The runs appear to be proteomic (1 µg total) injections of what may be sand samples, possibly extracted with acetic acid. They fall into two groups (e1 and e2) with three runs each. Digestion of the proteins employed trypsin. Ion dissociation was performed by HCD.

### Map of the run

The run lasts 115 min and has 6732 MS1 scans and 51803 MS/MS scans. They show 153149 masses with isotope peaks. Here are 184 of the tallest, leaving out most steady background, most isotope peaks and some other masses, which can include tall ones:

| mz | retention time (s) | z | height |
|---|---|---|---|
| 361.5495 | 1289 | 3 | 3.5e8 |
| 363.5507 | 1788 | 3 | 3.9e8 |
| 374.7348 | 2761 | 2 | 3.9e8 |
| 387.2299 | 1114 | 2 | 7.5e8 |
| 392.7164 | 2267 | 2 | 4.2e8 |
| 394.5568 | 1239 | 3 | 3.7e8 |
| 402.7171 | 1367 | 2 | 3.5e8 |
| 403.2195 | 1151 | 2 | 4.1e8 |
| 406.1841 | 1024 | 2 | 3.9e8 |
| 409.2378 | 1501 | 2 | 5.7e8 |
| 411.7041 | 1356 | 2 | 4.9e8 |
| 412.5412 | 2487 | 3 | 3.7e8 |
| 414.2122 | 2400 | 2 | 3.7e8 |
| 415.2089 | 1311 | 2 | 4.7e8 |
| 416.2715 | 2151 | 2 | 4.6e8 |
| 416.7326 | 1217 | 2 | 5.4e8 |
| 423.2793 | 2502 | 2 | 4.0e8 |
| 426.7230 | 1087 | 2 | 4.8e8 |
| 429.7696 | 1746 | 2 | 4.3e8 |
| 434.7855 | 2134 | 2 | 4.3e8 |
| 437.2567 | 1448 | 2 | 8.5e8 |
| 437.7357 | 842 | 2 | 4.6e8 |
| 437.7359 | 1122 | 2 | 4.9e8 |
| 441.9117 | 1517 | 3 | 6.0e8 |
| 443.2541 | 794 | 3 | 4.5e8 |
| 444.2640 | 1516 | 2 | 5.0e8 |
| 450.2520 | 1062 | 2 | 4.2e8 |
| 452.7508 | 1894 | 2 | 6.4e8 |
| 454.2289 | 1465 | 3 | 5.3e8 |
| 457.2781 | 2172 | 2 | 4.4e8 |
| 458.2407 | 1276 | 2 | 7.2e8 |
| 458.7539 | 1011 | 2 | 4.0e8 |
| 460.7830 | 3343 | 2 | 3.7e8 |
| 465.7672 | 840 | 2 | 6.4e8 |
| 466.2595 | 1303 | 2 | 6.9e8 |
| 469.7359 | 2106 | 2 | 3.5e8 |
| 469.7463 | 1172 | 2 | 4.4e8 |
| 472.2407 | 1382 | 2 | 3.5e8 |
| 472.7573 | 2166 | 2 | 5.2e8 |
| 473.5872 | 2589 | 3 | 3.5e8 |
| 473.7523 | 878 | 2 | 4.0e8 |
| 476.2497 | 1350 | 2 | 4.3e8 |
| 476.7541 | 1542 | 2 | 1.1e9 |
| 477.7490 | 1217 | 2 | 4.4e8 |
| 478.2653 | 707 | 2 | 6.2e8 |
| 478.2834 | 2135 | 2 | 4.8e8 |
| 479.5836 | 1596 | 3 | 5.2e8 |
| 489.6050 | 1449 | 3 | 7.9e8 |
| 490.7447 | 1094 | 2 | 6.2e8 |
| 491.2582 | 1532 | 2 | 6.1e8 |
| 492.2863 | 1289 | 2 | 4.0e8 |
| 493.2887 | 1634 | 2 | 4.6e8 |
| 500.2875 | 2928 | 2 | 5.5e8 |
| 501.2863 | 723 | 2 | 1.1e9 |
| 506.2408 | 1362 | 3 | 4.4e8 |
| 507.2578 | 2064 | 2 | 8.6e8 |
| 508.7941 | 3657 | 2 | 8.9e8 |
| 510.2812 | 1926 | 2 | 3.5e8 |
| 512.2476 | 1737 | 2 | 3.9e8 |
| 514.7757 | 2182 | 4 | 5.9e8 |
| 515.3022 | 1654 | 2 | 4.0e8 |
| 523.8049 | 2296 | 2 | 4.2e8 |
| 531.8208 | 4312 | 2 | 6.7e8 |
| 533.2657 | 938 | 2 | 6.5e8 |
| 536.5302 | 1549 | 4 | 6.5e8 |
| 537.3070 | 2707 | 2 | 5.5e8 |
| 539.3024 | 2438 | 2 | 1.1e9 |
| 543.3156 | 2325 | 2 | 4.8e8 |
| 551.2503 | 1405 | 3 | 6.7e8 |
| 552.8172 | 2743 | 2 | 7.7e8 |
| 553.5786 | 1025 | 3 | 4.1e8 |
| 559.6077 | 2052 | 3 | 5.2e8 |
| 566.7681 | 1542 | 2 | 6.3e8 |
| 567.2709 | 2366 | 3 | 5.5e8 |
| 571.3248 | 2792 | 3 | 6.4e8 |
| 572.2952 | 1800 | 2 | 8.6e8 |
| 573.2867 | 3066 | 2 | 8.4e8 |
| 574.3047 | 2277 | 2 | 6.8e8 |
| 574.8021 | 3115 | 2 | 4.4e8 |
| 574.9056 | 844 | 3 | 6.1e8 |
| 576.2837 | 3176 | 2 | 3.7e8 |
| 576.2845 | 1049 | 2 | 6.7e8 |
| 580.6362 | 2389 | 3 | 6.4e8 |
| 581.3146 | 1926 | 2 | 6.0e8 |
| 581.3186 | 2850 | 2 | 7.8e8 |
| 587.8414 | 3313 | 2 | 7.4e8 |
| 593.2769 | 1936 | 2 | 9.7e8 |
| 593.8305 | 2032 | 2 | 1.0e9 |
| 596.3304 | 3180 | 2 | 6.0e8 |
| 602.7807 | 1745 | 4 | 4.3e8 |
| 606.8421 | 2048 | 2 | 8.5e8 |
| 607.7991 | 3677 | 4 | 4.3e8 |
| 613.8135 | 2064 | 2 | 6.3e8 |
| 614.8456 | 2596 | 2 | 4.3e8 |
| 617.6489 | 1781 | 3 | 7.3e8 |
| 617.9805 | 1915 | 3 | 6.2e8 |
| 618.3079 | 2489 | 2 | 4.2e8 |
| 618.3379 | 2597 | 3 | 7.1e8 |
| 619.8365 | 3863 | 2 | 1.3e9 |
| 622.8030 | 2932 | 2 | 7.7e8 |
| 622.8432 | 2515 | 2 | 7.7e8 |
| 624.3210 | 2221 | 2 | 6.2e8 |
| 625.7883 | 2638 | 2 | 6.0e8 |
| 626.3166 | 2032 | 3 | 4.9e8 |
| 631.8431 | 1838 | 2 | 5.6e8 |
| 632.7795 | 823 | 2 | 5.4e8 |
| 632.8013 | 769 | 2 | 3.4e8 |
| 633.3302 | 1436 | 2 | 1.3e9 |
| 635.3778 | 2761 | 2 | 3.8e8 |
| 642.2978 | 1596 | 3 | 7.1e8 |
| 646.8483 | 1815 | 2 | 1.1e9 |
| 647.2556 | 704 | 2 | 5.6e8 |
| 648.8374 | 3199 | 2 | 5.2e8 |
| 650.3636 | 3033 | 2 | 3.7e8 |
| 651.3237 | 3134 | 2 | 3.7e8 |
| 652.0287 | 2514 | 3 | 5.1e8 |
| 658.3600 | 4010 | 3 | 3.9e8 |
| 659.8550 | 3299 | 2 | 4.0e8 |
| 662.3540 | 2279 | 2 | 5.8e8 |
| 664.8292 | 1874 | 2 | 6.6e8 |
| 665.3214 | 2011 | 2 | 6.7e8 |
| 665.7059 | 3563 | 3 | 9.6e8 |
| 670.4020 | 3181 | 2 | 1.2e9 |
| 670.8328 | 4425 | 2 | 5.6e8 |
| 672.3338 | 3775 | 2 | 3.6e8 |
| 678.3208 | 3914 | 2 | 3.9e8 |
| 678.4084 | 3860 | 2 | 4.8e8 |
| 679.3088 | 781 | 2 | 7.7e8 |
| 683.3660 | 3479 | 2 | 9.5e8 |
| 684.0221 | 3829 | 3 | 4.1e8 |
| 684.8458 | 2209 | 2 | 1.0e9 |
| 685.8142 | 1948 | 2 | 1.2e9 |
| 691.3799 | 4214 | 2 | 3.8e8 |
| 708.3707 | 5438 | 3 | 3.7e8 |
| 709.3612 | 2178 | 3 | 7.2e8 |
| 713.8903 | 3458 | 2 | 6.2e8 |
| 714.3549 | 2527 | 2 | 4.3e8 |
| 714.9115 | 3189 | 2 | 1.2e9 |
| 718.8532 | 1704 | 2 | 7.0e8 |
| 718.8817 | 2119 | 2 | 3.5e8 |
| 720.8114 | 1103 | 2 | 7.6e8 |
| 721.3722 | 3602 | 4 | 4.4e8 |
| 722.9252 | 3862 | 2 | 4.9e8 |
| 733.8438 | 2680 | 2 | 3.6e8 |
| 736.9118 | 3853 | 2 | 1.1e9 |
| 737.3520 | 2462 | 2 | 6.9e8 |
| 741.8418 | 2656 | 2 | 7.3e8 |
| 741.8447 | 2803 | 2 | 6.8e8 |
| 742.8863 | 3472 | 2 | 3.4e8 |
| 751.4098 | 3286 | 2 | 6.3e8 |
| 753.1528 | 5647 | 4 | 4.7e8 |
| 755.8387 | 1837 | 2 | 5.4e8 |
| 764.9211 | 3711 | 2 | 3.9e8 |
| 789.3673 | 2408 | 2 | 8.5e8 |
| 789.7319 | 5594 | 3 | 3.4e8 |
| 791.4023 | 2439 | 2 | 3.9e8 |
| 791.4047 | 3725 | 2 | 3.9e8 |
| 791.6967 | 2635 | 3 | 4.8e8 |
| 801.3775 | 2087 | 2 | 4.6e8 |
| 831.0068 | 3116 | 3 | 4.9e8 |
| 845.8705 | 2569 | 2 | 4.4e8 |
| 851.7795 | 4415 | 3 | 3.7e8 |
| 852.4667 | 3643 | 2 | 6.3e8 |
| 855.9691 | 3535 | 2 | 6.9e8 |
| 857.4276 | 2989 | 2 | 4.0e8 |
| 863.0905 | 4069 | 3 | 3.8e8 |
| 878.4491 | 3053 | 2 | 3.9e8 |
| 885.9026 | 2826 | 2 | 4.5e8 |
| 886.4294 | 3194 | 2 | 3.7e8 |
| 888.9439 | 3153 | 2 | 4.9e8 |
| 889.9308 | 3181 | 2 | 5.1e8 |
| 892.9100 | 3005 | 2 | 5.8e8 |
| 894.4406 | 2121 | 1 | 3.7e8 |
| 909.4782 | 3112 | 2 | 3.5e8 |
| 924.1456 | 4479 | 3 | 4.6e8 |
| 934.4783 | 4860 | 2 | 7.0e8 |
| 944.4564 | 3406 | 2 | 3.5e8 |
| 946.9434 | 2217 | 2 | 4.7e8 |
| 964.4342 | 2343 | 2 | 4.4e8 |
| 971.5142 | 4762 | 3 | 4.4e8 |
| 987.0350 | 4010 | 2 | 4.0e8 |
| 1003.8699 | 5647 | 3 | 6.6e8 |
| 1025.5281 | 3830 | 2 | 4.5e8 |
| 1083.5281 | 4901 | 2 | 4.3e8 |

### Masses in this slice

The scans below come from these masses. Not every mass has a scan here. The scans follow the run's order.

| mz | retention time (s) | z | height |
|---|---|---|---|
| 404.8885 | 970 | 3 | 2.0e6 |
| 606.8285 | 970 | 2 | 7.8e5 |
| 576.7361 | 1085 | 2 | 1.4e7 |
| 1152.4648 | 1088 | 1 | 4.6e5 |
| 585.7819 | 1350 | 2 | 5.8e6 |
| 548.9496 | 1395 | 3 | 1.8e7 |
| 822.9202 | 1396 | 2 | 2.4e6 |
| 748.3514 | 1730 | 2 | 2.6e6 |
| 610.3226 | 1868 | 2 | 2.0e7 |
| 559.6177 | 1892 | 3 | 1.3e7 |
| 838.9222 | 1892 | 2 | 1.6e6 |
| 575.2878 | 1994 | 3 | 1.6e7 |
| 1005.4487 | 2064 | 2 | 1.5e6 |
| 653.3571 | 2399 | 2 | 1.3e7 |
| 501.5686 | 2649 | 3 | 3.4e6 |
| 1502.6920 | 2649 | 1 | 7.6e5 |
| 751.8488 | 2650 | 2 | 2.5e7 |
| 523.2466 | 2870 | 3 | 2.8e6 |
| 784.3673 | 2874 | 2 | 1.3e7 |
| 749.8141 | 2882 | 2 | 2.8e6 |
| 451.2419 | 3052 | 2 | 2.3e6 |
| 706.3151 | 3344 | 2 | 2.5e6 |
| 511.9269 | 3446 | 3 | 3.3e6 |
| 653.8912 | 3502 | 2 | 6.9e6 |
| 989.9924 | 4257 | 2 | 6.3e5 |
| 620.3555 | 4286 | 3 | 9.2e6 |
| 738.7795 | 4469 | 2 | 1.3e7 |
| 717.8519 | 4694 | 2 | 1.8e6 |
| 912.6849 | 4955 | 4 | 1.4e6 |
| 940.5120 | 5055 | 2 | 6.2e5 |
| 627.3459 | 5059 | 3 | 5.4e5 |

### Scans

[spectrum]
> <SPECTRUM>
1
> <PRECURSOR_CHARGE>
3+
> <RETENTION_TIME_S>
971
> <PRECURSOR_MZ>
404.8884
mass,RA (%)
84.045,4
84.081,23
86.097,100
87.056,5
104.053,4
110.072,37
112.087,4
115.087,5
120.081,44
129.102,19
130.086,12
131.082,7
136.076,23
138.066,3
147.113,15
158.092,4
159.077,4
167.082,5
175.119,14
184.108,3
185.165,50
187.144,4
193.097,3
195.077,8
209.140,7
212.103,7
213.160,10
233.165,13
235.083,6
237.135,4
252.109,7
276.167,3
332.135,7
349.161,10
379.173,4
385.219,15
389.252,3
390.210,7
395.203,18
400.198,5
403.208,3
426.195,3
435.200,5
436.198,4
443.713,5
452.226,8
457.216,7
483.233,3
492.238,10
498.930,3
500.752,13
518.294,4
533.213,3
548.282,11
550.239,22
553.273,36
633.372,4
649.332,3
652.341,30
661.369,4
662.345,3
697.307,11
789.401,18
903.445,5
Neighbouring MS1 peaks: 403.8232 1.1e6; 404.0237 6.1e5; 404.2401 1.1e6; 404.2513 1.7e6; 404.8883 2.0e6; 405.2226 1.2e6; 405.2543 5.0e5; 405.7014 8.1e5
Matches:
  VLPNHVYNTR | 0.99
Peak labels: y1 175.119, y2 276.167, y3 390.210, y4 553.273, y5 652.341, y6 789.401, y6++ 395.203, y7 903.445, y7++ 452.226, y8++ 500.752, b2 213.160, y1-NH3 158.092, y7-NH3++ 443.713, y8-NH3++ 492.238, a2 185.165, internal-PN-CO 184.108, internal-HV-CO 209.140, internal-PN 212.103, internal-HV 237.135, internal-NH 252.109, internal-PNH 349.161, internal-HVY 400.198, L/I immonium 86.097, N immonium 87.056, H immonium 110.072, R-NH3 immonium 112.087, Y immonium 136.076

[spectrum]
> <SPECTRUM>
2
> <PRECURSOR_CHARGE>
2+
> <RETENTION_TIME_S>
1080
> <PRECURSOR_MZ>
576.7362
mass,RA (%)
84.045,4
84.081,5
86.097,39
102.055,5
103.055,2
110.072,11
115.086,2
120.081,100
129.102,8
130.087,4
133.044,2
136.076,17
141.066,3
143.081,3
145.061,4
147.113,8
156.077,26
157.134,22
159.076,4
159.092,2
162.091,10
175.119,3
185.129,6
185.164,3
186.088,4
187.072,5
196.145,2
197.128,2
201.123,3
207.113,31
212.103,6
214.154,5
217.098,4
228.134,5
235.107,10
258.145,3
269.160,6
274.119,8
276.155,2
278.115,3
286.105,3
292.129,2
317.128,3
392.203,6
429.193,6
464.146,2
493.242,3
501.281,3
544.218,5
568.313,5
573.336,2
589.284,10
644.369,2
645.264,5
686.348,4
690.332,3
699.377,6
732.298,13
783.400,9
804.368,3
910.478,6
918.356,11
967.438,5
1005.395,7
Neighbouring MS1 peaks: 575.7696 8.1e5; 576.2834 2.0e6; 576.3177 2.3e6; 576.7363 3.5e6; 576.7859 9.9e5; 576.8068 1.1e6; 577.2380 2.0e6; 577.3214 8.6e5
Matches:
  FSGESTDC(+57.02)IH | 0.99
Peak labels: y1 156.077, y2 269.160, y3 429.193, y4 544.218, y5 645.264, y6 732.298, y8 918.356, y9 1005.395, b2 235.107, b3 292.129, b2-H2O 217.098, b3-H2O 274.119, a2 207.113, internal-SG 145.061, internal-GE-CO 159.076, internal-GE 187.072, internal-STDC(+57.02) 464.146, E-H2O immonium 84.045, L/I immonium 86.097, E immonium 102.055, H immonium 110.072, F immonium 120.081, C(cam) immonium 133.044
Another precursor seems to contribute: AIYNTPSEEK/2 at m/z 576.28, with y1 147.113, b2 185.129, y2 276.155, y5 589.284, y6 690.332, y7 804.368, y8 967.438

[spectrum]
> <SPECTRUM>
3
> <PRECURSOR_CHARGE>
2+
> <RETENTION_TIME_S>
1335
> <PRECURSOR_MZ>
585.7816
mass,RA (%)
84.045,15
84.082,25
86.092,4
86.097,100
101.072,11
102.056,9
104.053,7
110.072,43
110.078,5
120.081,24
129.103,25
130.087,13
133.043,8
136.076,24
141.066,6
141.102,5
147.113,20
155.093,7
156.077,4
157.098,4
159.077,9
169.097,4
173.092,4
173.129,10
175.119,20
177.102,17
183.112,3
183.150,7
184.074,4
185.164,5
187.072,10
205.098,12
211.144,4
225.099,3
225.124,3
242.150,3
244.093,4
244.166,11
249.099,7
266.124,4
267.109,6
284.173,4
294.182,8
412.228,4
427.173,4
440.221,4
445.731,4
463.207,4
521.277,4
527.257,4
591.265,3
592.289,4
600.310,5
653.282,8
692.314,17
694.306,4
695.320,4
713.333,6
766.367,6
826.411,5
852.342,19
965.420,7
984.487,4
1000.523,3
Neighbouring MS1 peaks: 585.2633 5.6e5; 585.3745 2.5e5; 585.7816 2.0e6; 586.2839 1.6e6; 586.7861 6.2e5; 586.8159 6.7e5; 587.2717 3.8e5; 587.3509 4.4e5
Matches:
  GEGTIWDQHK | 0.99
Peak labels: y1 147.113, y2 284.173, y3 412.228, y4 527.257, y5 713.333, y6 826.411, y8 984.487, b2 187.072, b3 244.093, y1-H2O 129.103, y1-NH3 130.087, y5-H2O 695.320, b5-H2O 440.221, a2 159.077, E-H2O immonium 84.045, K-NH3 immonium 84.082, L/I immonium 86.097, Q immonium 101.072, E immonium 102.056, H immonium 110.072

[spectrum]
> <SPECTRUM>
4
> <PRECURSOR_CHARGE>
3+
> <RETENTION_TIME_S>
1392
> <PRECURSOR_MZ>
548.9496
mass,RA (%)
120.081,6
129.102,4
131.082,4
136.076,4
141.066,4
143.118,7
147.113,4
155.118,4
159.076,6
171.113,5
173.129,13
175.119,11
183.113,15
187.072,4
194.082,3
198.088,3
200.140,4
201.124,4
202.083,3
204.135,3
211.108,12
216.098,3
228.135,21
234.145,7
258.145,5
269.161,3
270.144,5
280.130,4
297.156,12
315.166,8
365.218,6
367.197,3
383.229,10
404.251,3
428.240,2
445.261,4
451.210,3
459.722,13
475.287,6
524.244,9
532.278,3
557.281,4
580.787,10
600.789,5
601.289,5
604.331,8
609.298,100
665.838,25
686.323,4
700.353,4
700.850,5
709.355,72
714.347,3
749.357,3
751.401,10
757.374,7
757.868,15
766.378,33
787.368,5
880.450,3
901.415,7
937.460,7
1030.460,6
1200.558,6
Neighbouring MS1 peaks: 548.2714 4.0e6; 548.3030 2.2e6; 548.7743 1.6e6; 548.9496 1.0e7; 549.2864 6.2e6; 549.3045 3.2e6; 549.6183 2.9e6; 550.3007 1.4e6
Matches:
  LNSIGLENTEENRR | 0.99
Peak labels: y1 175.119, y3 445.261, y7++ 459.722, y8++ 524.244, y9++ 580.787, y10++ 609.298, y11++ 665.838, y12++ 709.355, y13++ 766.378, b2 228.135, b3 315.166, y3-NH3 428.240, y4-NH3 557.281, y5-NH3 686.323, y6-NH3 787.368, y7-NH3 901.415, y7-NH3++ 451.210, y8-NH3 1030.460, y10-NH3++ 600.789, y12-H2O++ 700.353, y13-H2O++ 757.374, y13-NH3++ 757.868, b2-NH3 211.108, b3-H2O 297.156, a2 200.140, internal-IG-CO 143.118, internal-IG 171.113, internal-SI-CO 173.129, internal-SI-H2O 183.113, internal-NT-H2O 198.088, internal-SI 201.124, internal-NS 202.083, internal-NT 216.098, internal-SIG 258.145, y10-NH3++ iso1 601.289, y12-H2O++ iso1 700.850

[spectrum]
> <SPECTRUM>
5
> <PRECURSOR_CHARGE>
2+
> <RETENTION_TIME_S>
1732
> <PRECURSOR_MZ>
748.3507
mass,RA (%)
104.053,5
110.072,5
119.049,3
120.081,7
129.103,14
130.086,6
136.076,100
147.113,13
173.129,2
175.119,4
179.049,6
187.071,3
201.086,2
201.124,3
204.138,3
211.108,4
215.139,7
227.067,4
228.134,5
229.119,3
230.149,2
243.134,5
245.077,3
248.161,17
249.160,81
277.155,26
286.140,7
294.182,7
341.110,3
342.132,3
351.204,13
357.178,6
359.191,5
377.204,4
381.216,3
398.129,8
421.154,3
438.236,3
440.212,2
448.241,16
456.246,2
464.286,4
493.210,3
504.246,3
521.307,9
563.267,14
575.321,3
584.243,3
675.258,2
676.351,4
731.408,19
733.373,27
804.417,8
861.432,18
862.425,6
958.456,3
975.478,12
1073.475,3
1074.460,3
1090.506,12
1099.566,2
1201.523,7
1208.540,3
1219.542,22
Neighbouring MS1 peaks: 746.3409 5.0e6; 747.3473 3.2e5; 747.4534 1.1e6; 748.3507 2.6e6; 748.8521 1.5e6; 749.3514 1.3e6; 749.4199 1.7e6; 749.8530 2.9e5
Matches:
  YLEDNGAGLDAETK | 0.99
Peak labels: y1 147.113, y2 248.161, y3 377.204, y4 448.241, y5 563.267, y6 676.351, y7 733.373, y8 804.417, y9 861.432, y10 975.478, y11 1090.506, y12 1219.542, b2 277.155, y1-H2O 129.103, y1-NH3 130.086, y2-H2O 230.149, y3-H2O 359.191, y10-NH3 958.456, y11-NH3 1073.475, y12-H2O 1201.523, b6-NH3 675.258, a2 249.160, internal-DA 187.071, internal-AE 201.086, internal-LD-CO 201.124, internal-LE-CO 215.139, internal-ED-H2O 227.067, internal-LD 229.119, internal-LE 243.134, internal-ED 245.077, internal-GLD 286.140, internal-AGLD 357.178, Y immonium 136.076

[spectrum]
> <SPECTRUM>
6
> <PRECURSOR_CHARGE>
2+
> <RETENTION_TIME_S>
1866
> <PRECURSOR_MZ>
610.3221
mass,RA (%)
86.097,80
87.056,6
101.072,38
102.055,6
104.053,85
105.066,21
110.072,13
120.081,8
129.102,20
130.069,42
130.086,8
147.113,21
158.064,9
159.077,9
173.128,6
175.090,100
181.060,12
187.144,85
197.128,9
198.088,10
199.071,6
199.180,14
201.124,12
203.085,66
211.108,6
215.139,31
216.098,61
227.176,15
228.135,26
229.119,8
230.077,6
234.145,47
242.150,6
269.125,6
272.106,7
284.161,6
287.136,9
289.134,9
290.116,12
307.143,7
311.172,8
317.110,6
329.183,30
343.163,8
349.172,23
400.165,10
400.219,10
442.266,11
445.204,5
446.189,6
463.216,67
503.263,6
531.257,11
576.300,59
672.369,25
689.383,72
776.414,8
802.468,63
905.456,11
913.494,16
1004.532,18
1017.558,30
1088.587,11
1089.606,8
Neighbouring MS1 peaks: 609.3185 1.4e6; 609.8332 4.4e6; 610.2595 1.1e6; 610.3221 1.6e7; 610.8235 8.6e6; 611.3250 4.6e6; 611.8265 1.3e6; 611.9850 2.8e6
Matches:
  MASQLLINDSK | 0.99
Peak labels: y1 147.113, y2 234.145, y3 349.172, y4 463.216, y5 576.300, y6 689.383, y7 802.468, y9 1017.558, y10 1088.587, b2 203.085, b3 290.116, b5 531.257, y1-H2O 129.102, y1-NH3 130.086, y4-H2O 445.204, y4-NH3 446.189, y8-NH3 913.494, b3-H2O 272.106, b4-H2O 400.165, a2 175.090, a5 503.263, internal-AS 159.077, internal-SQ-H2O 198.088, internal-LL-CO 199.180, internal-SQ 216.098, internal-LL 227.176, internal-IN 228.135, internal-ND 230.077, internal-QL 242.150, internal-ASQ-H2O 269.125, internal-ASQ 287.136, internal-SQL-H2O 311.172, internal-NDS 317.110, internal-SQL 329.183, internal-IND 343.163, internal-ASQL 400.219, internal-SQLL 442.266, L/I immonium 86.097, N immonium 87.056, Q immonium 101.072, M immonium 104.053

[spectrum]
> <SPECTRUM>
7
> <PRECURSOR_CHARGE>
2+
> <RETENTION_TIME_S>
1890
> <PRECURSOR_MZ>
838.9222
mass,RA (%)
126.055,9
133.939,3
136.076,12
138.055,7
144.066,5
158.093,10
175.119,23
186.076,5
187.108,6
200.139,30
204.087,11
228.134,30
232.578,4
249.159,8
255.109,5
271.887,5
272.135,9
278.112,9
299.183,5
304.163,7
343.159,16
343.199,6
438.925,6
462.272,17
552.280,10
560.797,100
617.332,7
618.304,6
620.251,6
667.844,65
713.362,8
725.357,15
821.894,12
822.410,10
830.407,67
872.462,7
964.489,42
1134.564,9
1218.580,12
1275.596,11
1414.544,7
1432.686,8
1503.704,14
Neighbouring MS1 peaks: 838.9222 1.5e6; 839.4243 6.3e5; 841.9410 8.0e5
Matches:
  NLDVDRPSYTNLNR | 0.99
Peak labels: y1 175.119, y5 617.332, y8 964.489, y9++ 560.797, y10++ 618.304, y11++ 667.844, y12++ 725.357, b2 228.134, b3 343.159, b6 713.362, b11 1275.596, y1-NH3 158.093, y2-NH3 272.135, y9-NH3++ 552.280, y10-NH3 1218.580, y12-NH3 1432.686, a2 200.139, precursor-NH3++ 830.407, Y immonium 136.076

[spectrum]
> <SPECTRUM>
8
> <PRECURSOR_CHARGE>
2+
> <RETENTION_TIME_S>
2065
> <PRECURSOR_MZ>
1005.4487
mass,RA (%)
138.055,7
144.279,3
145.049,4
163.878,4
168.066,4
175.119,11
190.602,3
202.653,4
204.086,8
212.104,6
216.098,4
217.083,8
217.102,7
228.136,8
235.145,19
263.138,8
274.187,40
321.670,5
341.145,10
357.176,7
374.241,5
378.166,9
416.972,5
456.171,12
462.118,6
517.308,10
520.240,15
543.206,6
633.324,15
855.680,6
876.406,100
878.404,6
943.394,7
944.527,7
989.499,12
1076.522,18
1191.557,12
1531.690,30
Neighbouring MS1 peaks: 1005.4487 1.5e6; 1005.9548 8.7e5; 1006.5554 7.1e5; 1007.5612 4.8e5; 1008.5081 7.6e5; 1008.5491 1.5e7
Matches:
  YVDTPNEDSIPSTSDDVR | 0.99
Peak labels: y1 175.119, y2 274.187, y8 876.406, y9 989.499, y10 1076.522, y11 1191.557, y14 1531.690, b2 263.138, b3 378.166, a2 235.145, internal-PN 212.104, internal-DT 217.083, internal-PNE 341.145, internal-PNED 456.171, internal-PNEDS 543.206

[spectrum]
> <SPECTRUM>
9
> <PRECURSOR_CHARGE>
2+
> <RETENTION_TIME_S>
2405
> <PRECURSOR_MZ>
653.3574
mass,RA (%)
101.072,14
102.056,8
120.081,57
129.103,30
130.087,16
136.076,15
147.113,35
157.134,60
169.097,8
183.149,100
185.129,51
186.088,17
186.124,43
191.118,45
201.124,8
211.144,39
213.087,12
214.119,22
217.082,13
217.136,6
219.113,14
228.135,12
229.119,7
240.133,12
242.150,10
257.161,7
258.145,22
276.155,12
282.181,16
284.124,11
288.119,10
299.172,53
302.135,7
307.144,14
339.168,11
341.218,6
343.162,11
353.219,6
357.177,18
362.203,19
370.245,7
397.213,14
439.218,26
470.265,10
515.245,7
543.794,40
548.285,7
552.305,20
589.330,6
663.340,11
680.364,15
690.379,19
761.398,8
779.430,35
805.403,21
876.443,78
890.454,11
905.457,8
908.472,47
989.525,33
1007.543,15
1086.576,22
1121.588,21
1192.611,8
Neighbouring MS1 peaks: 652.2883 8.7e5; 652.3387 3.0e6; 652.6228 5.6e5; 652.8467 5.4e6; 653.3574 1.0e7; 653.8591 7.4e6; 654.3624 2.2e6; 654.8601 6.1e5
Matches:
  LANVEVQLYEK | 0.99
Peak labels: y1 147.113, y2 276.155, y3 439.218, y4 552.305, y5 680.364, y6 779.430, y7 908.472, y8 1007.543, y9 1121.588, b2 185.129, b3 299.172, y1-H2O 129.103, y1-NH3 130.087, y2-H2O 258.145, y5-NH3 663.340, y7-H2O 890.454, y8-H2O 989.525, a2 157.134, internal-EVQ-H2O 339.168, internal-VQL 341.218, internal-NVE 343.162, internal-EVQ 357.177, internal-EVQL 470.265, Q immonium 101.072, E immonium 102.056, Y immonium 136.076

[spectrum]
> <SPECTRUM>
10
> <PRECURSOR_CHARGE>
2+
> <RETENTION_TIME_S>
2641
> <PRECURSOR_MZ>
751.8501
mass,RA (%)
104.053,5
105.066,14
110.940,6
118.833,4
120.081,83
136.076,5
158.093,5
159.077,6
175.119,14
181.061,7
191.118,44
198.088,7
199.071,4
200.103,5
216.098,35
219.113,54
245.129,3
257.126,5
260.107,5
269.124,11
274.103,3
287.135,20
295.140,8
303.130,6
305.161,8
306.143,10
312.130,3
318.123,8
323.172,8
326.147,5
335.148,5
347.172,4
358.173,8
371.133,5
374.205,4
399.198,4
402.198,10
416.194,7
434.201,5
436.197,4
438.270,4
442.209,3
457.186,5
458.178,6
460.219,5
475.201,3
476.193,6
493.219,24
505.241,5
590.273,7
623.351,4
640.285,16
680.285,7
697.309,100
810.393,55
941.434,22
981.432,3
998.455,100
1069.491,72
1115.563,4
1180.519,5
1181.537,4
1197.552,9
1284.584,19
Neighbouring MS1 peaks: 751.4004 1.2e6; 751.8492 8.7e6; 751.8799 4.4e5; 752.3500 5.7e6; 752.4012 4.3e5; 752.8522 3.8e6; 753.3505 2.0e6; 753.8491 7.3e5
Matches:
  FASQAGMIGFGTC(+57.02)R | 0.99
Peak labels: y1 175.119, y2 335.148, y3 436.197, y4 493.219, y5 640.285, y6 697.309, y7 810.393, y8 941.434, y9 998.455, y10 1069.491, y11 1197.552, y12 1284.584, b2 219.113, b3 306.143, b4 434.201, b5 505.241, y1-NH3 158.093, y2-NH3 318.123, y4-NH3 476.193, y6-NH3 680.285, y9-NH3 981.432, y11-NH3 1180.519, y11-H2O++ 590.273, b4-H2O 416.194, a2 191.118, internal-AS 159.077, internal-SQ-H2O 198.088, internal-QA 200.103, internal-SQ 216.098, internal-QAG 257.126, internal-AGM 260.107, internal-ASQ-H2O 269.124, internal-ASQ 287.135, internal-ASQA 358.173, M immonium 104.053, F immonium 120.081

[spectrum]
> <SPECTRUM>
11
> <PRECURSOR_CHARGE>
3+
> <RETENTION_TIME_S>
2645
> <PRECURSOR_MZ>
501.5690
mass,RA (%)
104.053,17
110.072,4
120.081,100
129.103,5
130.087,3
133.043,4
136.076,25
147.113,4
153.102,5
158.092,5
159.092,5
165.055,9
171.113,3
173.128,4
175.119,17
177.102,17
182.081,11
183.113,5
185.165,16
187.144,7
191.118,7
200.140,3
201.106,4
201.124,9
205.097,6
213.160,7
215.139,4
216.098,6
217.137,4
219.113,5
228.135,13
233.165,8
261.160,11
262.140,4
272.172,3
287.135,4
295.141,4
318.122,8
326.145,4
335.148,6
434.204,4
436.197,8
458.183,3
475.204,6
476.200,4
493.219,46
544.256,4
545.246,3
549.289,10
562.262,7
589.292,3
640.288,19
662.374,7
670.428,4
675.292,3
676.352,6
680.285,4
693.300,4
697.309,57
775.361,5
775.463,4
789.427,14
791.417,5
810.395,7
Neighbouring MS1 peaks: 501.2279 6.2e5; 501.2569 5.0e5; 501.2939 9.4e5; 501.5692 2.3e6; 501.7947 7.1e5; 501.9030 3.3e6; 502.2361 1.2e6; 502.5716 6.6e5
The same neutral mass as scan 10, in a different charge state and at about the same time. Recurring here: scan 10's b4, y1, y2, y3, y4, y5, y6 and y7.
Matches:
  FASQAGMIGFGTC(+57.02)R | 0.99
Peak labels: y1 175.119, y2 335.148, y3 436.197, y4 493.219, y5 640.288, y6 697.309, y7 810.395, b2 219.113, b4 434.204, b6 562.262, b7 693.300, y1-NH3 158.092, y2-NH3 318.122, y4-H2O 475.204, y6-NH3 680.285, b2-H2O 201.106, b6-H2O 544.256, b7-H2O 675.292, a2 191.118, internal-IG 171.113, internal-GF-CO 177.102, internal-GF 205.097, internal-SQ 216.098, internal-ASQ 287.135, M immonium 104.053, F immonium 120.081, C(cam) immonium 133.043

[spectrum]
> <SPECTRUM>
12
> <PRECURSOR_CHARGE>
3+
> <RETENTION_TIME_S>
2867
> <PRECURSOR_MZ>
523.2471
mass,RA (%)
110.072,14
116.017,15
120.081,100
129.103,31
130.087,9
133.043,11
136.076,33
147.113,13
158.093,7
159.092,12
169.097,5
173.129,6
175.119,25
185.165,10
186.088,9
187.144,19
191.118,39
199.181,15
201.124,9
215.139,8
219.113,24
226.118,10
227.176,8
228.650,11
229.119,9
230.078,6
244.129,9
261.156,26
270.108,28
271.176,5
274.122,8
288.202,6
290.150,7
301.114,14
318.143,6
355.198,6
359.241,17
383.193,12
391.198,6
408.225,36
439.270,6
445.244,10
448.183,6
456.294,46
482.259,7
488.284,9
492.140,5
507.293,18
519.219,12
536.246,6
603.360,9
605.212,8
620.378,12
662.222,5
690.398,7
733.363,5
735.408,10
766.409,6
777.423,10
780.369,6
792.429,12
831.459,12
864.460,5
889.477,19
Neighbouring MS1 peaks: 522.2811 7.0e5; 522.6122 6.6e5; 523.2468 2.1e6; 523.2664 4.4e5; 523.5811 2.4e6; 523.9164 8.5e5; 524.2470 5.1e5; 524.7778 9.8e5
Matches:
  AFANDC(+57.02)PGDLVFNK | 0.99
Peak labels: y1 147.113, y2 261.156, y3 408.225, y4 507.293, y5 620.378, y6 735.408, y7 792.429, y8 889.477, y8++ 445.244, b2 219.113, b3 290.150, b5 519.219, y1-H2O 129.103, y1-NH3 130.087, y2-NH3 244.129, y3-NH3 391.198, b6-NH3 662.222, a2 191.118, internal-AN-CO 158.093, internal-AN 186.088, internal-DL-CO 201.124, internal-DL 229.119, internal-ND 230.078, internal-PGD 270.108, internal-AND 301.114, internal-PGDL 383.193, internal-FAND 448.183, internal-PGDLV 482.259, F immonium 120.081, C(cam) immonium 133.043
Another precursor seems to contribute: LC(+57.02)ESDVSSSFPALR/3 at m/z 523.25, with y1 175.119, b2 274.122, y2 288.202, y3 359.241, y4 456.294, y5 603.360, y6 690.398, y7 777.423, y8 864.460

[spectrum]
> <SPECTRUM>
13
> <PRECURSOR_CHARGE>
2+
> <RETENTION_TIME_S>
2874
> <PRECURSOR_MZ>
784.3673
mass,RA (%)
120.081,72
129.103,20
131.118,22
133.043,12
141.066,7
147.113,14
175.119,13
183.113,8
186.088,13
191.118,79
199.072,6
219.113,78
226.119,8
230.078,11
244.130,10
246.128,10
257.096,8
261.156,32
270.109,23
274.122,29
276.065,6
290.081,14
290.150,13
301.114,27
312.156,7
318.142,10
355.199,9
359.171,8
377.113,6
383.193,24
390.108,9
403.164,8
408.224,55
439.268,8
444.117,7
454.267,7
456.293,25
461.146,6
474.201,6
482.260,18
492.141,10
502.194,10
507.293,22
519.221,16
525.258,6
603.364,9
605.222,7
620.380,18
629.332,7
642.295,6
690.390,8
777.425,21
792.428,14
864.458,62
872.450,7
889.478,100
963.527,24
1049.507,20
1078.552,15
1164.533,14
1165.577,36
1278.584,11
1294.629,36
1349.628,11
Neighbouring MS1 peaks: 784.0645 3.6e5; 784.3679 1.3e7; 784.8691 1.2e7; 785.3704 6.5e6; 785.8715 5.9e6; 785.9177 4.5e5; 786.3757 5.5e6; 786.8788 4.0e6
Same neutral mass as scan 12, at another charge and at about the same time. Shared peaks include scan 12's b5, y1, y2, y3, y4, y5, y7 and y8.
Matches:
  AFANDC(+57.02)PGDLVFNK | 0.99
Peak labels: y1 147.113, y2 261.156, y3 408.224, y4 507.293, y5 620.380, y7 792.428, y8 889.478, y9 1049.507, y9++ 525.258, y10 1164.533, y11 1278.584, y12 1349.628, b2 219.113, b3 290.150, b5 519.221, y1-H2O 129.103, y2-NH3 244.130, y8-NH3 872.450, b5-NH3 502.194, a2 191.118, internal-AN 186.088, internal-ND 230.078, internal-PGD 270.109, internal-DC(+57.02) 276.065, internal-AND 301.114, internal-PGDL 383.193, internal-NDC(+57.02) 390.108, internal-ANDC(+57.02) 461.146, internal-PGDLV 482.260, internal-PGDLVF 629.332, F immonium 120.081, C(cam) immonium 133.043
Another precursor seems to contribute: LC(+57.02)ESDVSSSFPALR/2 at m/z 784.38, with y1 175.119, b2 274.122, b3 403.164, y4 456.293, y5 603.364, b5 605.222, y6 690.390, y7 777.425, y8 864.458, y9 963.527, y10 1078.552, y12 1294.629

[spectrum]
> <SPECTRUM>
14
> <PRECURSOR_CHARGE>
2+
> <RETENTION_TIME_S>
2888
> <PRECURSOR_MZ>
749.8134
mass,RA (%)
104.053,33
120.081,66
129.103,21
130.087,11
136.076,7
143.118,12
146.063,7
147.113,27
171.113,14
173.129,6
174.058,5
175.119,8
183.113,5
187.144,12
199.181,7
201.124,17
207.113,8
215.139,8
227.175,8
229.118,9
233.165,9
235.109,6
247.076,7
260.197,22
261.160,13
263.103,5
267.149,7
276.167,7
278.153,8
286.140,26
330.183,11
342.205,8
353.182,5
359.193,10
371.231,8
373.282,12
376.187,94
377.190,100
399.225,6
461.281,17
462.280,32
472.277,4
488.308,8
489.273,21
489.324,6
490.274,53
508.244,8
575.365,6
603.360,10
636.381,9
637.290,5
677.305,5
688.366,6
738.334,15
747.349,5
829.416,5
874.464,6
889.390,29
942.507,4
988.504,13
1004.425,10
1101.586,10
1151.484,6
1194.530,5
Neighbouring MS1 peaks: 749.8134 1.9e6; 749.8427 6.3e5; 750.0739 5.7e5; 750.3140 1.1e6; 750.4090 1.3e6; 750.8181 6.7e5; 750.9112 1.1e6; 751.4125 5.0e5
Matches:
  (+42.01)-MMDNNITETEMK | 0.90
Peak labels: y1 147.113, y2 278.153, y4 508.244, y5 637.290, y6 738.334, y10 1194.530, b1 174.058, y1-H2O 129.103, y1-NH3 130.087, a1 146.063, M immonium 104.053

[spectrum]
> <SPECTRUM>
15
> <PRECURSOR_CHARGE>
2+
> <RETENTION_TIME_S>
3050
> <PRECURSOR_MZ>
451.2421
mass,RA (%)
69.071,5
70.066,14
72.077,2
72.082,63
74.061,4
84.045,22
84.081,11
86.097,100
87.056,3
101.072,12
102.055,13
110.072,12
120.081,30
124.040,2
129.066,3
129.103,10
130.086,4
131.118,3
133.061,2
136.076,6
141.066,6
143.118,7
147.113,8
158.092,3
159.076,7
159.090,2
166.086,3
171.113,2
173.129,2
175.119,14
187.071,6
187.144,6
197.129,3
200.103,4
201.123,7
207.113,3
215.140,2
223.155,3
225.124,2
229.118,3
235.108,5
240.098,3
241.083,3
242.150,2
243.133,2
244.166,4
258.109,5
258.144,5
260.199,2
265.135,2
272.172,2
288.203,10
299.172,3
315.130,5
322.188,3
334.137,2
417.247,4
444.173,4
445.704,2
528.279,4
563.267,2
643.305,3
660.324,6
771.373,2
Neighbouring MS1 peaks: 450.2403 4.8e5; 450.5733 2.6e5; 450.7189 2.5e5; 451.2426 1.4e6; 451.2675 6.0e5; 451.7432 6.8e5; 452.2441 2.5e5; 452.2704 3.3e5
Matches: unidentified

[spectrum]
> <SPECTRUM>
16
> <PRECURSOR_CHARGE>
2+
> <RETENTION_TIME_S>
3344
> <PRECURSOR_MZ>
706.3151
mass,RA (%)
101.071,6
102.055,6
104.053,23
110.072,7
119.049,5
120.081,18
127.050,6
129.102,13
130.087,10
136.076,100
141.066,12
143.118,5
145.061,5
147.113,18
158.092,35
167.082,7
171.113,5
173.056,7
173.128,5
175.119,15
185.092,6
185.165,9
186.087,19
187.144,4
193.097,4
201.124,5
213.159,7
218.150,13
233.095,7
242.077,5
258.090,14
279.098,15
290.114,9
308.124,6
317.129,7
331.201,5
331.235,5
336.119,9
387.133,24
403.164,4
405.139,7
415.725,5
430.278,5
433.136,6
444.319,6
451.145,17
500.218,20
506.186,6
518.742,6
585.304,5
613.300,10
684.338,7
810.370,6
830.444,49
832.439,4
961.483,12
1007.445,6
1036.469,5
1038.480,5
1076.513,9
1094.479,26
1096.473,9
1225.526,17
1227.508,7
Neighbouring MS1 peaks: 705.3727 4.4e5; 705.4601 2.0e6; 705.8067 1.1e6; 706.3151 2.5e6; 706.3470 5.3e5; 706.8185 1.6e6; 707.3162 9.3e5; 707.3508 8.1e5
Matches:
  N(+0.98)GYDMPC(+57.02)ELLAK | 0.98
Peak labels: y1 147.113, y2 218.150, y3 331.235, y4 444.319, y7 830.444, y7++ 415.725, y8 961.483, y9 1076.513, b2 173.056, b3 336.119, b4 451.145, y1-H2O 129.102, y1-NH3 130.087, y2-NH3 201.124, b4-H2O 433.136, a2 145.061, a3 308.124, internal-PC(+57.02) 258.090, internal-YD 279.098, internal-PC(+57.02)E 387.133, internal-C(+57.02)EL 403.164, internal-PC(+57.02)EL 500.218, internal-PC(+57.02)ELL 613.300, internal-PC(+57.02)ELLA 684.338, E immonium 102.055, M immonium 104.053, Y immonium 136.076

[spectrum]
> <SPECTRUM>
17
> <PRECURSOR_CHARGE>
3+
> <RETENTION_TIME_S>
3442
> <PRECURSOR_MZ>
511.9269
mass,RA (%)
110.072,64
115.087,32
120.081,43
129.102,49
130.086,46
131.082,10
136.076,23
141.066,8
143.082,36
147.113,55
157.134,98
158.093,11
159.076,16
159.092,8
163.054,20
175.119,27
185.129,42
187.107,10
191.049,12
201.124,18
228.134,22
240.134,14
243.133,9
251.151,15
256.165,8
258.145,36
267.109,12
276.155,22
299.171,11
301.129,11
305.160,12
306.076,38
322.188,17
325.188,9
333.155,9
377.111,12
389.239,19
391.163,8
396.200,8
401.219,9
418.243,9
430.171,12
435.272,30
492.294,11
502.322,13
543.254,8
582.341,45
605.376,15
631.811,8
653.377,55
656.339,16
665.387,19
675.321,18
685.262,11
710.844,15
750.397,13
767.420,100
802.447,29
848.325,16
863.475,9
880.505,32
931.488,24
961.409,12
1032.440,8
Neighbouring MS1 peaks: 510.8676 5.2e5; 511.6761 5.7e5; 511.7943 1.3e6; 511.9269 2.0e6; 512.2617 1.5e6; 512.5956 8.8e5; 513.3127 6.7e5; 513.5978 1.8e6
Matches:
  LASCDIEHYLLEK | 0.99
Peak labels: y1 147.113, y2 276.155, y3 389.239, y4 502.322, y5 665.387, y6 802.447, y7 931.488, y10++ 631.811, y11++ 675.321, y12++ 710.844, b2 185.129, b9 1032.440, y1-H2O 129.102, y1-NH3 130.086, y2-H2O 258.145, a2 157.134, internal-SCD 306.076, internal-ASCD 377.111, internal-EHY 430.171, internal-IEHY 543.254, H immonium 110.072, Y immonium 136.076

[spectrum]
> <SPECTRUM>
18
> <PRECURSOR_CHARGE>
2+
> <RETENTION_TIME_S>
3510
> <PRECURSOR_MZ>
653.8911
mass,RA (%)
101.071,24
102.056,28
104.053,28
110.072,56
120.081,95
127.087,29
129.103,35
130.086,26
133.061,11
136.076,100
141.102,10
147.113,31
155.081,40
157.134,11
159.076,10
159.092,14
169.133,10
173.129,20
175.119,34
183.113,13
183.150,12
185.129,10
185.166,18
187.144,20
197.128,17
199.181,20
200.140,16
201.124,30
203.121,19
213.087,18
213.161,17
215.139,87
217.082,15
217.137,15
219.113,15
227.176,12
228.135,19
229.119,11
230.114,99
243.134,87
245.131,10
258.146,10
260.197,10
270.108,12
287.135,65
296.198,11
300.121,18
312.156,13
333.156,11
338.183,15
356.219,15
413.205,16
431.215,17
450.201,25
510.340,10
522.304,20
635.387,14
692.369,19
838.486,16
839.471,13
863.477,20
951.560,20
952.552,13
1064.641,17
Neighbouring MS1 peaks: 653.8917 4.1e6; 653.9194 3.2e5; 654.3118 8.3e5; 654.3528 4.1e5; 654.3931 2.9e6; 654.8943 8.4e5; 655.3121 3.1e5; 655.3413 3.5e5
Matches: unidentified

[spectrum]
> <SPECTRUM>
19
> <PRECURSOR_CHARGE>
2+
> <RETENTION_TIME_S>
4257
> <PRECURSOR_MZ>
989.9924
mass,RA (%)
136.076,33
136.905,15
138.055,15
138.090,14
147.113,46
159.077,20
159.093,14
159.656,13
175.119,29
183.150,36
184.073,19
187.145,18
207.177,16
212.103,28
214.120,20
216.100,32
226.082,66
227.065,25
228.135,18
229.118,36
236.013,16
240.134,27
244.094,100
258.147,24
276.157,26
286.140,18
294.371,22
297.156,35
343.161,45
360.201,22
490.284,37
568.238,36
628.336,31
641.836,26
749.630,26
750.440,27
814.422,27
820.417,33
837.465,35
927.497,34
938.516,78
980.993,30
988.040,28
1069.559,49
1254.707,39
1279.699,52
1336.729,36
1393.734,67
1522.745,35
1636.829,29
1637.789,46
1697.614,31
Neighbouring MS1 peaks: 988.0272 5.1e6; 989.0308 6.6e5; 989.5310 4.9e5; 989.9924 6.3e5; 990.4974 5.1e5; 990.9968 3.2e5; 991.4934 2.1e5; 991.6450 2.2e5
Matches:
  ENVNEGGPLMTSFLTLEK | 0.99
Peak labels: y1 147.113, y2 276.157, y4 490.284, y6 750.440, y7 837.465, y8 938.516, y9 1069.559, y11 1279.699, y12 1336.729, y13 1393.734, y15 1636.829, b2 244.094, b3 343.161, y2-H2O 258.147, b2-H2O 226.082, b2-NH3 227.065, b5-H2O 568.238, a2 216.100, precursor-H2O++ 980.993, internal-GGP 212.103, internal-NV 214.120

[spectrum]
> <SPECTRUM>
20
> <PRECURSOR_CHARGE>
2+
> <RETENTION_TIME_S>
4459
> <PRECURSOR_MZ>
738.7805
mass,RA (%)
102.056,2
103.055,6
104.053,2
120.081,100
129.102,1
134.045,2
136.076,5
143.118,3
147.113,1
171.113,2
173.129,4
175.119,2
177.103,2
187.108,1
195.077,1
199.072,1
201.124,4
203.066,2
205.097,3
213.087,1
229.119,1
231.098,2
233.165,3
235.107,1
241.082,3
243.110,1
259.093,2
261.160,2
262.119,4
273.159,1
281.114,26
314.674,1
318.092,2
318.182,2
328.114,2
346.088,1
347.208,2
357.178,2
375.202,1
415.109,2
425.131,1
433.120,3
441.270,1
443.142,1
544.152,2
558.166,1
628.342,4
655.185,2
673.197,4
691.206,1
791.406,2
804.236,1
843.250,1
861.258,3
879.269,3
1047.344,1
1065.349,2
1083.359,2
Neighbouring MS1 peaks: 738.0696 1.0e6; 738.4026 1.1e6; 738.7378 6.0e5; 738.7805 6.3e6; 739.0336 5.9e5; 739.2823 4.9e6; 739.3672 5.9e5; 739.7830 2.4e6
Matches:
  EESDDDMGFGLFD | 0.99
Peak labels: y1 134.045, y2 281.114, b2 259.093, b6 691.206, b8 879.269, b10 1083.359, b2-H2O 241.082, b3-H2O 328.114, b4-H2O 443.142, b5-H2O 558.166, b6-H2O 673.197, b7-H2O 804.236, b8-H2O 861.258, b10-H2O 1065.349, a1 102.056, a2 231.098, internal-GL-CO 143.118, internal-GL 171.113, internal-GF-CO 177.103, internal-SD 203.066, internal-GF 205.097, internal-LF-CO 233.165, internal-LF 261.160, internal-GFG 262.119, internal-SDD 318.092, internal-FGL 318.182, internal-DDD 346.088, internal-GFGL 375.202, internal-SDDD 433.120, M immonium 104.053, F immonium 120.081

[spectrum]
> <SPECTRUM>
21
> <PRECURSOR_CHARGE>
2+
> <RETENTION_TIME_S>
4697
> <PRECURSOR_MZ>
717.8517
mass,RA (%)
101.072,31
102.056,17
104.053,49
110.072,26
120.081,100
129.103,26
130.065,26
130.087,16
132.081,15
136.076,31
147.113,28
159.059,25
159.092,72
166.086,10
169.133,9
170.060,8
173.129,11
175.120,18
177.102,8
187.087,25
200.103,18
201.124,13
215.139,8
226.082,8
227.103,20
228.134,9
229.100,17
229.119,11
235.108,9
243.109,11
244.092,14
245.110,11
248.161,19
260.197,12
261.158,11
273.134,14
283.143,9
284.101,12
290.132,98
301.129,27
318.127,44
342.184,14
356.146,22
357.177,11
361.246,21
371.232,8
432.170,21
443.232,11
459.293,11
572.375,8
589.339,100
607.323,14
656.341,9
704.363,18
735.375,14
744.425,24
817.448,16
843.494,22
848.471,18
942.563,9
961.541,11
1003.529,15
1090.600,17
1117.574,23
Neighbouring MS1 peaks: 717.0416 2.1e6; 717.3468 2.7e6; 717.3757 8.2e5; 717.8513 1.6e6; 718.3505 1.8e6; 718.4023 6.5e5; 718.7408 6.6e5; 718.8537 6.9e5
Matches:
  MWNWLDPMLTK | 0.99
Peak labels: y1 147.113, y2 248.161, y3 361.246, y5 589.339, y6 704.363, y7 817.448, y8 1003.529, y9 1117.574, b2 318.127, b3 432.170, y1-H2O 129.103, y1-NH3 130.087, a2 290.132, internal-PML 342.184, internal-PMLT 443.232, M immonium 104.053, W immonium 159.092

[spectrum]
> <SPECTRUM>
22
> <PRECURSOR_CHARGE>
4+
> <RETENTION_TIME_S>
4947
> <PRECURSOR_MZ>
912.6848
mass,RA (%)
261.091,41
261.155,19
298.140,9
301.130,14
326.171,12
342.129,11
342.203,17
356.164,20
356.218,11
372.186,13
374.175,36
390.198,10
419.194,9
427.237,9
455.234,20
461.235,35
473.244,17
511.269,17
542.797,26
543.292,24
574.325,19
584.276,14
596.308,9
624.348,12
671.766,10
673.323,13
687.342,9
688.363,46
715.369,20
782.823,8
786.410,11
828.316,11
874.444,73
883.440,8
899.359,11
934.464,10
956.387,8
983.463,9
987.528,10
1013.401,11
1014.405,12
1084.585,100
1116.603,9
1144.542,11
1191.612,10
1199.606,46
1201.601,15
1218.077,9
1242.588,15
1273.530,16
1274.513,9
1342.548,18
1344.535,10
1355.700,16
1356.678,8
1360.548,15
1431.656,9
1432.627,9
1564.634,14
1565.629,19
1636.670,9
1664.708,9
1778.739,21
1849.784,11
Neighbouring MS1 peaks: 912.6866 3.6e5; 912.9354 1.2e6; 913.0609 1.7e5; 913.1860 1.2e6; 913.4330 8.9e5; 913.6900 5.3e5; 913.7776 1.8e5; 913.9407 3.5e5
Matches:
  EMLVELAPEDAYDHAGGPYSFGVDPIWNIAENK | 0.90
Peak labels: y2 261.155, y3 390.198, y4 461.235, y5 574.325, y6 688.363, y7 874.444, y8 987.528, y9 1084.585, y9++ 542.797, y10 1199.606, y12 1355.700, y26++ 1431.656, b2 261.091, b3 374.175, b4 473.244, b6 715.369, b7 786.410, y3-H2O 372.186, b3-H2O 356.164, b4-H2O 455.234, b5-H2O 584.276, internal-APE 298.140, internal-WN 301.130, internal-DPI 326.171, internal-PED 342.129, internal-LVE 342.203, internal-FGVD 419.194, internal-PIWN 511.269, internal-PIWNI 624.348

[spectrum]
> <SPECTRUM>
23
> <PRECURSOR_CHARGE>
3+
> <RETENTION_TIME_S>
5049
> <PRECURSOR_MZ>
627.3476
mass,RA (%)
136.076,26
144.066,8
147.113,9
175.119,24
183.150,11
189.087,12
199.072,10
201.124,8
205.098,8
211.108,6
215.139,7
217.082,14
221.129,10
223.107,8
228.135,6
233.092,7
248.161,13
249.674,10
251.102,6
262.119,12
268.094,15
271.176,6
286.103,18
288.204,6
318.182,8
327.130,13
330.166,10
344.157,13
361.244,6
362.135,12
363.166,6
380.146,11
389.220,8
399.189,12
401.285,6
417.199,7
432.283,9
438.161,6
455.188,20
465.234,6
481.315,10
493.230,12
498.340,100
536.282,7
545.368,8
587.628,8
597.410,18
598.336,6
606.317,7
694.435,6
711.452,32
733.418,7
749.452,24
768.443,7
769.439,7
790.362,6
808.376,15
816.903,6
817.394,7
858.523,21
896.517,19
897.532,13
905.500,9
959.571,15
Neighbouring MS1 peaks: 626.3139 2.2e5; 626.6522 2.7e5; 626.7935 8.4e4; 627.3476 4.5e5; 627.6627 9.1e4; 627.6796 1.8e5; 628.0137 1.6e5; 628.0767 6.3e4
Matches:
  YSELLSDITFNVPILR | 0.99
Peak labels: y1 175.119, y2 288.204, y3 401.285, y4 498.340, y4++ 249.674, y5 597.410, y6 711.452, y7 858.523, y8 959.571, b2 251.102, b3 380.146, b4 493.230, b5 606.317, b7 808.376, y2-NH3 271.176, y4-NH3 481.315, b2-H2O 233.092, b3-H2O 362.135, b7-H2O 790.362, a2 223.107, a4 465.234, internal-LS 201.124, internal-IT 215.139, internal-FN 262.119, internal-SEL 330.166, internal-TFN 363.166, Y immonium 136.076
Another precursor seems to contribute: DTSLPNDQLFGFLAITK/3 at m/z 627.33, with y1 147.113, b2 217.082, y2 248.161, y3 361.244, b4 417.199, y4 432.283, y5 545.368, y7 749.452

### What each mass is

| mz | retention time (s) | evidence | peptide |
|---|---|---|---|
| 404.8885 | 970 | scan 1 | VLPNHVYNTR |
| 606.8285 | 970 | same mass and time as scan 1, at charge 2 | VLPNHVYNTR |
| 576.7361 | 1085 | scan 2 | FSGESTDC(+57.02)IH |
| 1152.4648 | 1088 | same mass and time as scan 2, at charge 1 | FSGESTDC(+57.02)IH |
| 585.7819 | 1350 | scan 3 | GEGTIWDQHK |
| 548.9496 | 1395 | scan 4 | LNSIGLENTEENRR |
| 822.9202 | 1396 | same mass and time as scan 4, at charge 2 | LNSIGLENTEENRR |
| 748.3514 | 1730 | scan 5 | YLEDNGAGLDAETK |
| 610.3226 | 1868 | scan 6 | MASQLLINDSK |
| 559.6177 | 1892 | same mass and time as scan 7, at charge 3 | NLDVDRPSYTNLNR |
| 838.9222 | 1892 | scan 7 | NLDVDRPSYTNLNR |
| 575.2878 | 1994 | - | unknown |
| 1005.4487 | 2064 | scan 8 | YVDTPNEDSIPSTSDDVR |
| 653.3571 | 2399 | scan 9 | LANVEVQLYEK |
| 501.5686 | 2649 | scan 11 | FASQAGMIGFGTC(+57.02)R |
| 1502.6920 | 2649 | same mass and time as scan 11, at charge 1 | FASQAGMIGFGTC(+57.02)R |
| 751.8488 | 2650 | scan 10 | FASQAGMIGFGTC(+57.02)R |
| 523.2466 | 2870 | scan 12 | AFANDC(+57.02)PGDLVFNK |
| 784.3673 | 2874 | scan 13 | AFANDC(+57.02)PGDLVFNK |
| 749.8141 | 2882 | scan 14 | (+42.01)-MMDNNITETEMK |
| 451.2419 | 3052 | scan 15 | unknown |
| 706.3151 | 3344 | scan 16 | N(+0.98)GYDMPC(+57.02)ELLAK |
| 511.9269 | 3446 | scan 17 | LASCDIEHYLLEK |
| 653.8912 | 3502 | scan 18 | unknown |
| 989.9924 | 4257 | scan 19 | ENVNEGGPLMTSFLTLEK |
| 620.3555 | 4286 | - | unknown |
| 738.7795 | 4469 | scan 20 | EESDDDMGFGLFD |
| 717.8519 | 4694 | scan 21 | MWNWLDPMLTK |
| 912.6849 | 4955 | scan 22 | EMLVELAPEDAYDHAGGPYSFGVDPIWNIAENK |
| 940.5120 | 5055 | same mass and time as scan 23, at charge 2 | YSELLSDITFNVPILR |
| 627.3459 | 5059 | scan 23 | YSELLSDITFNVPILR |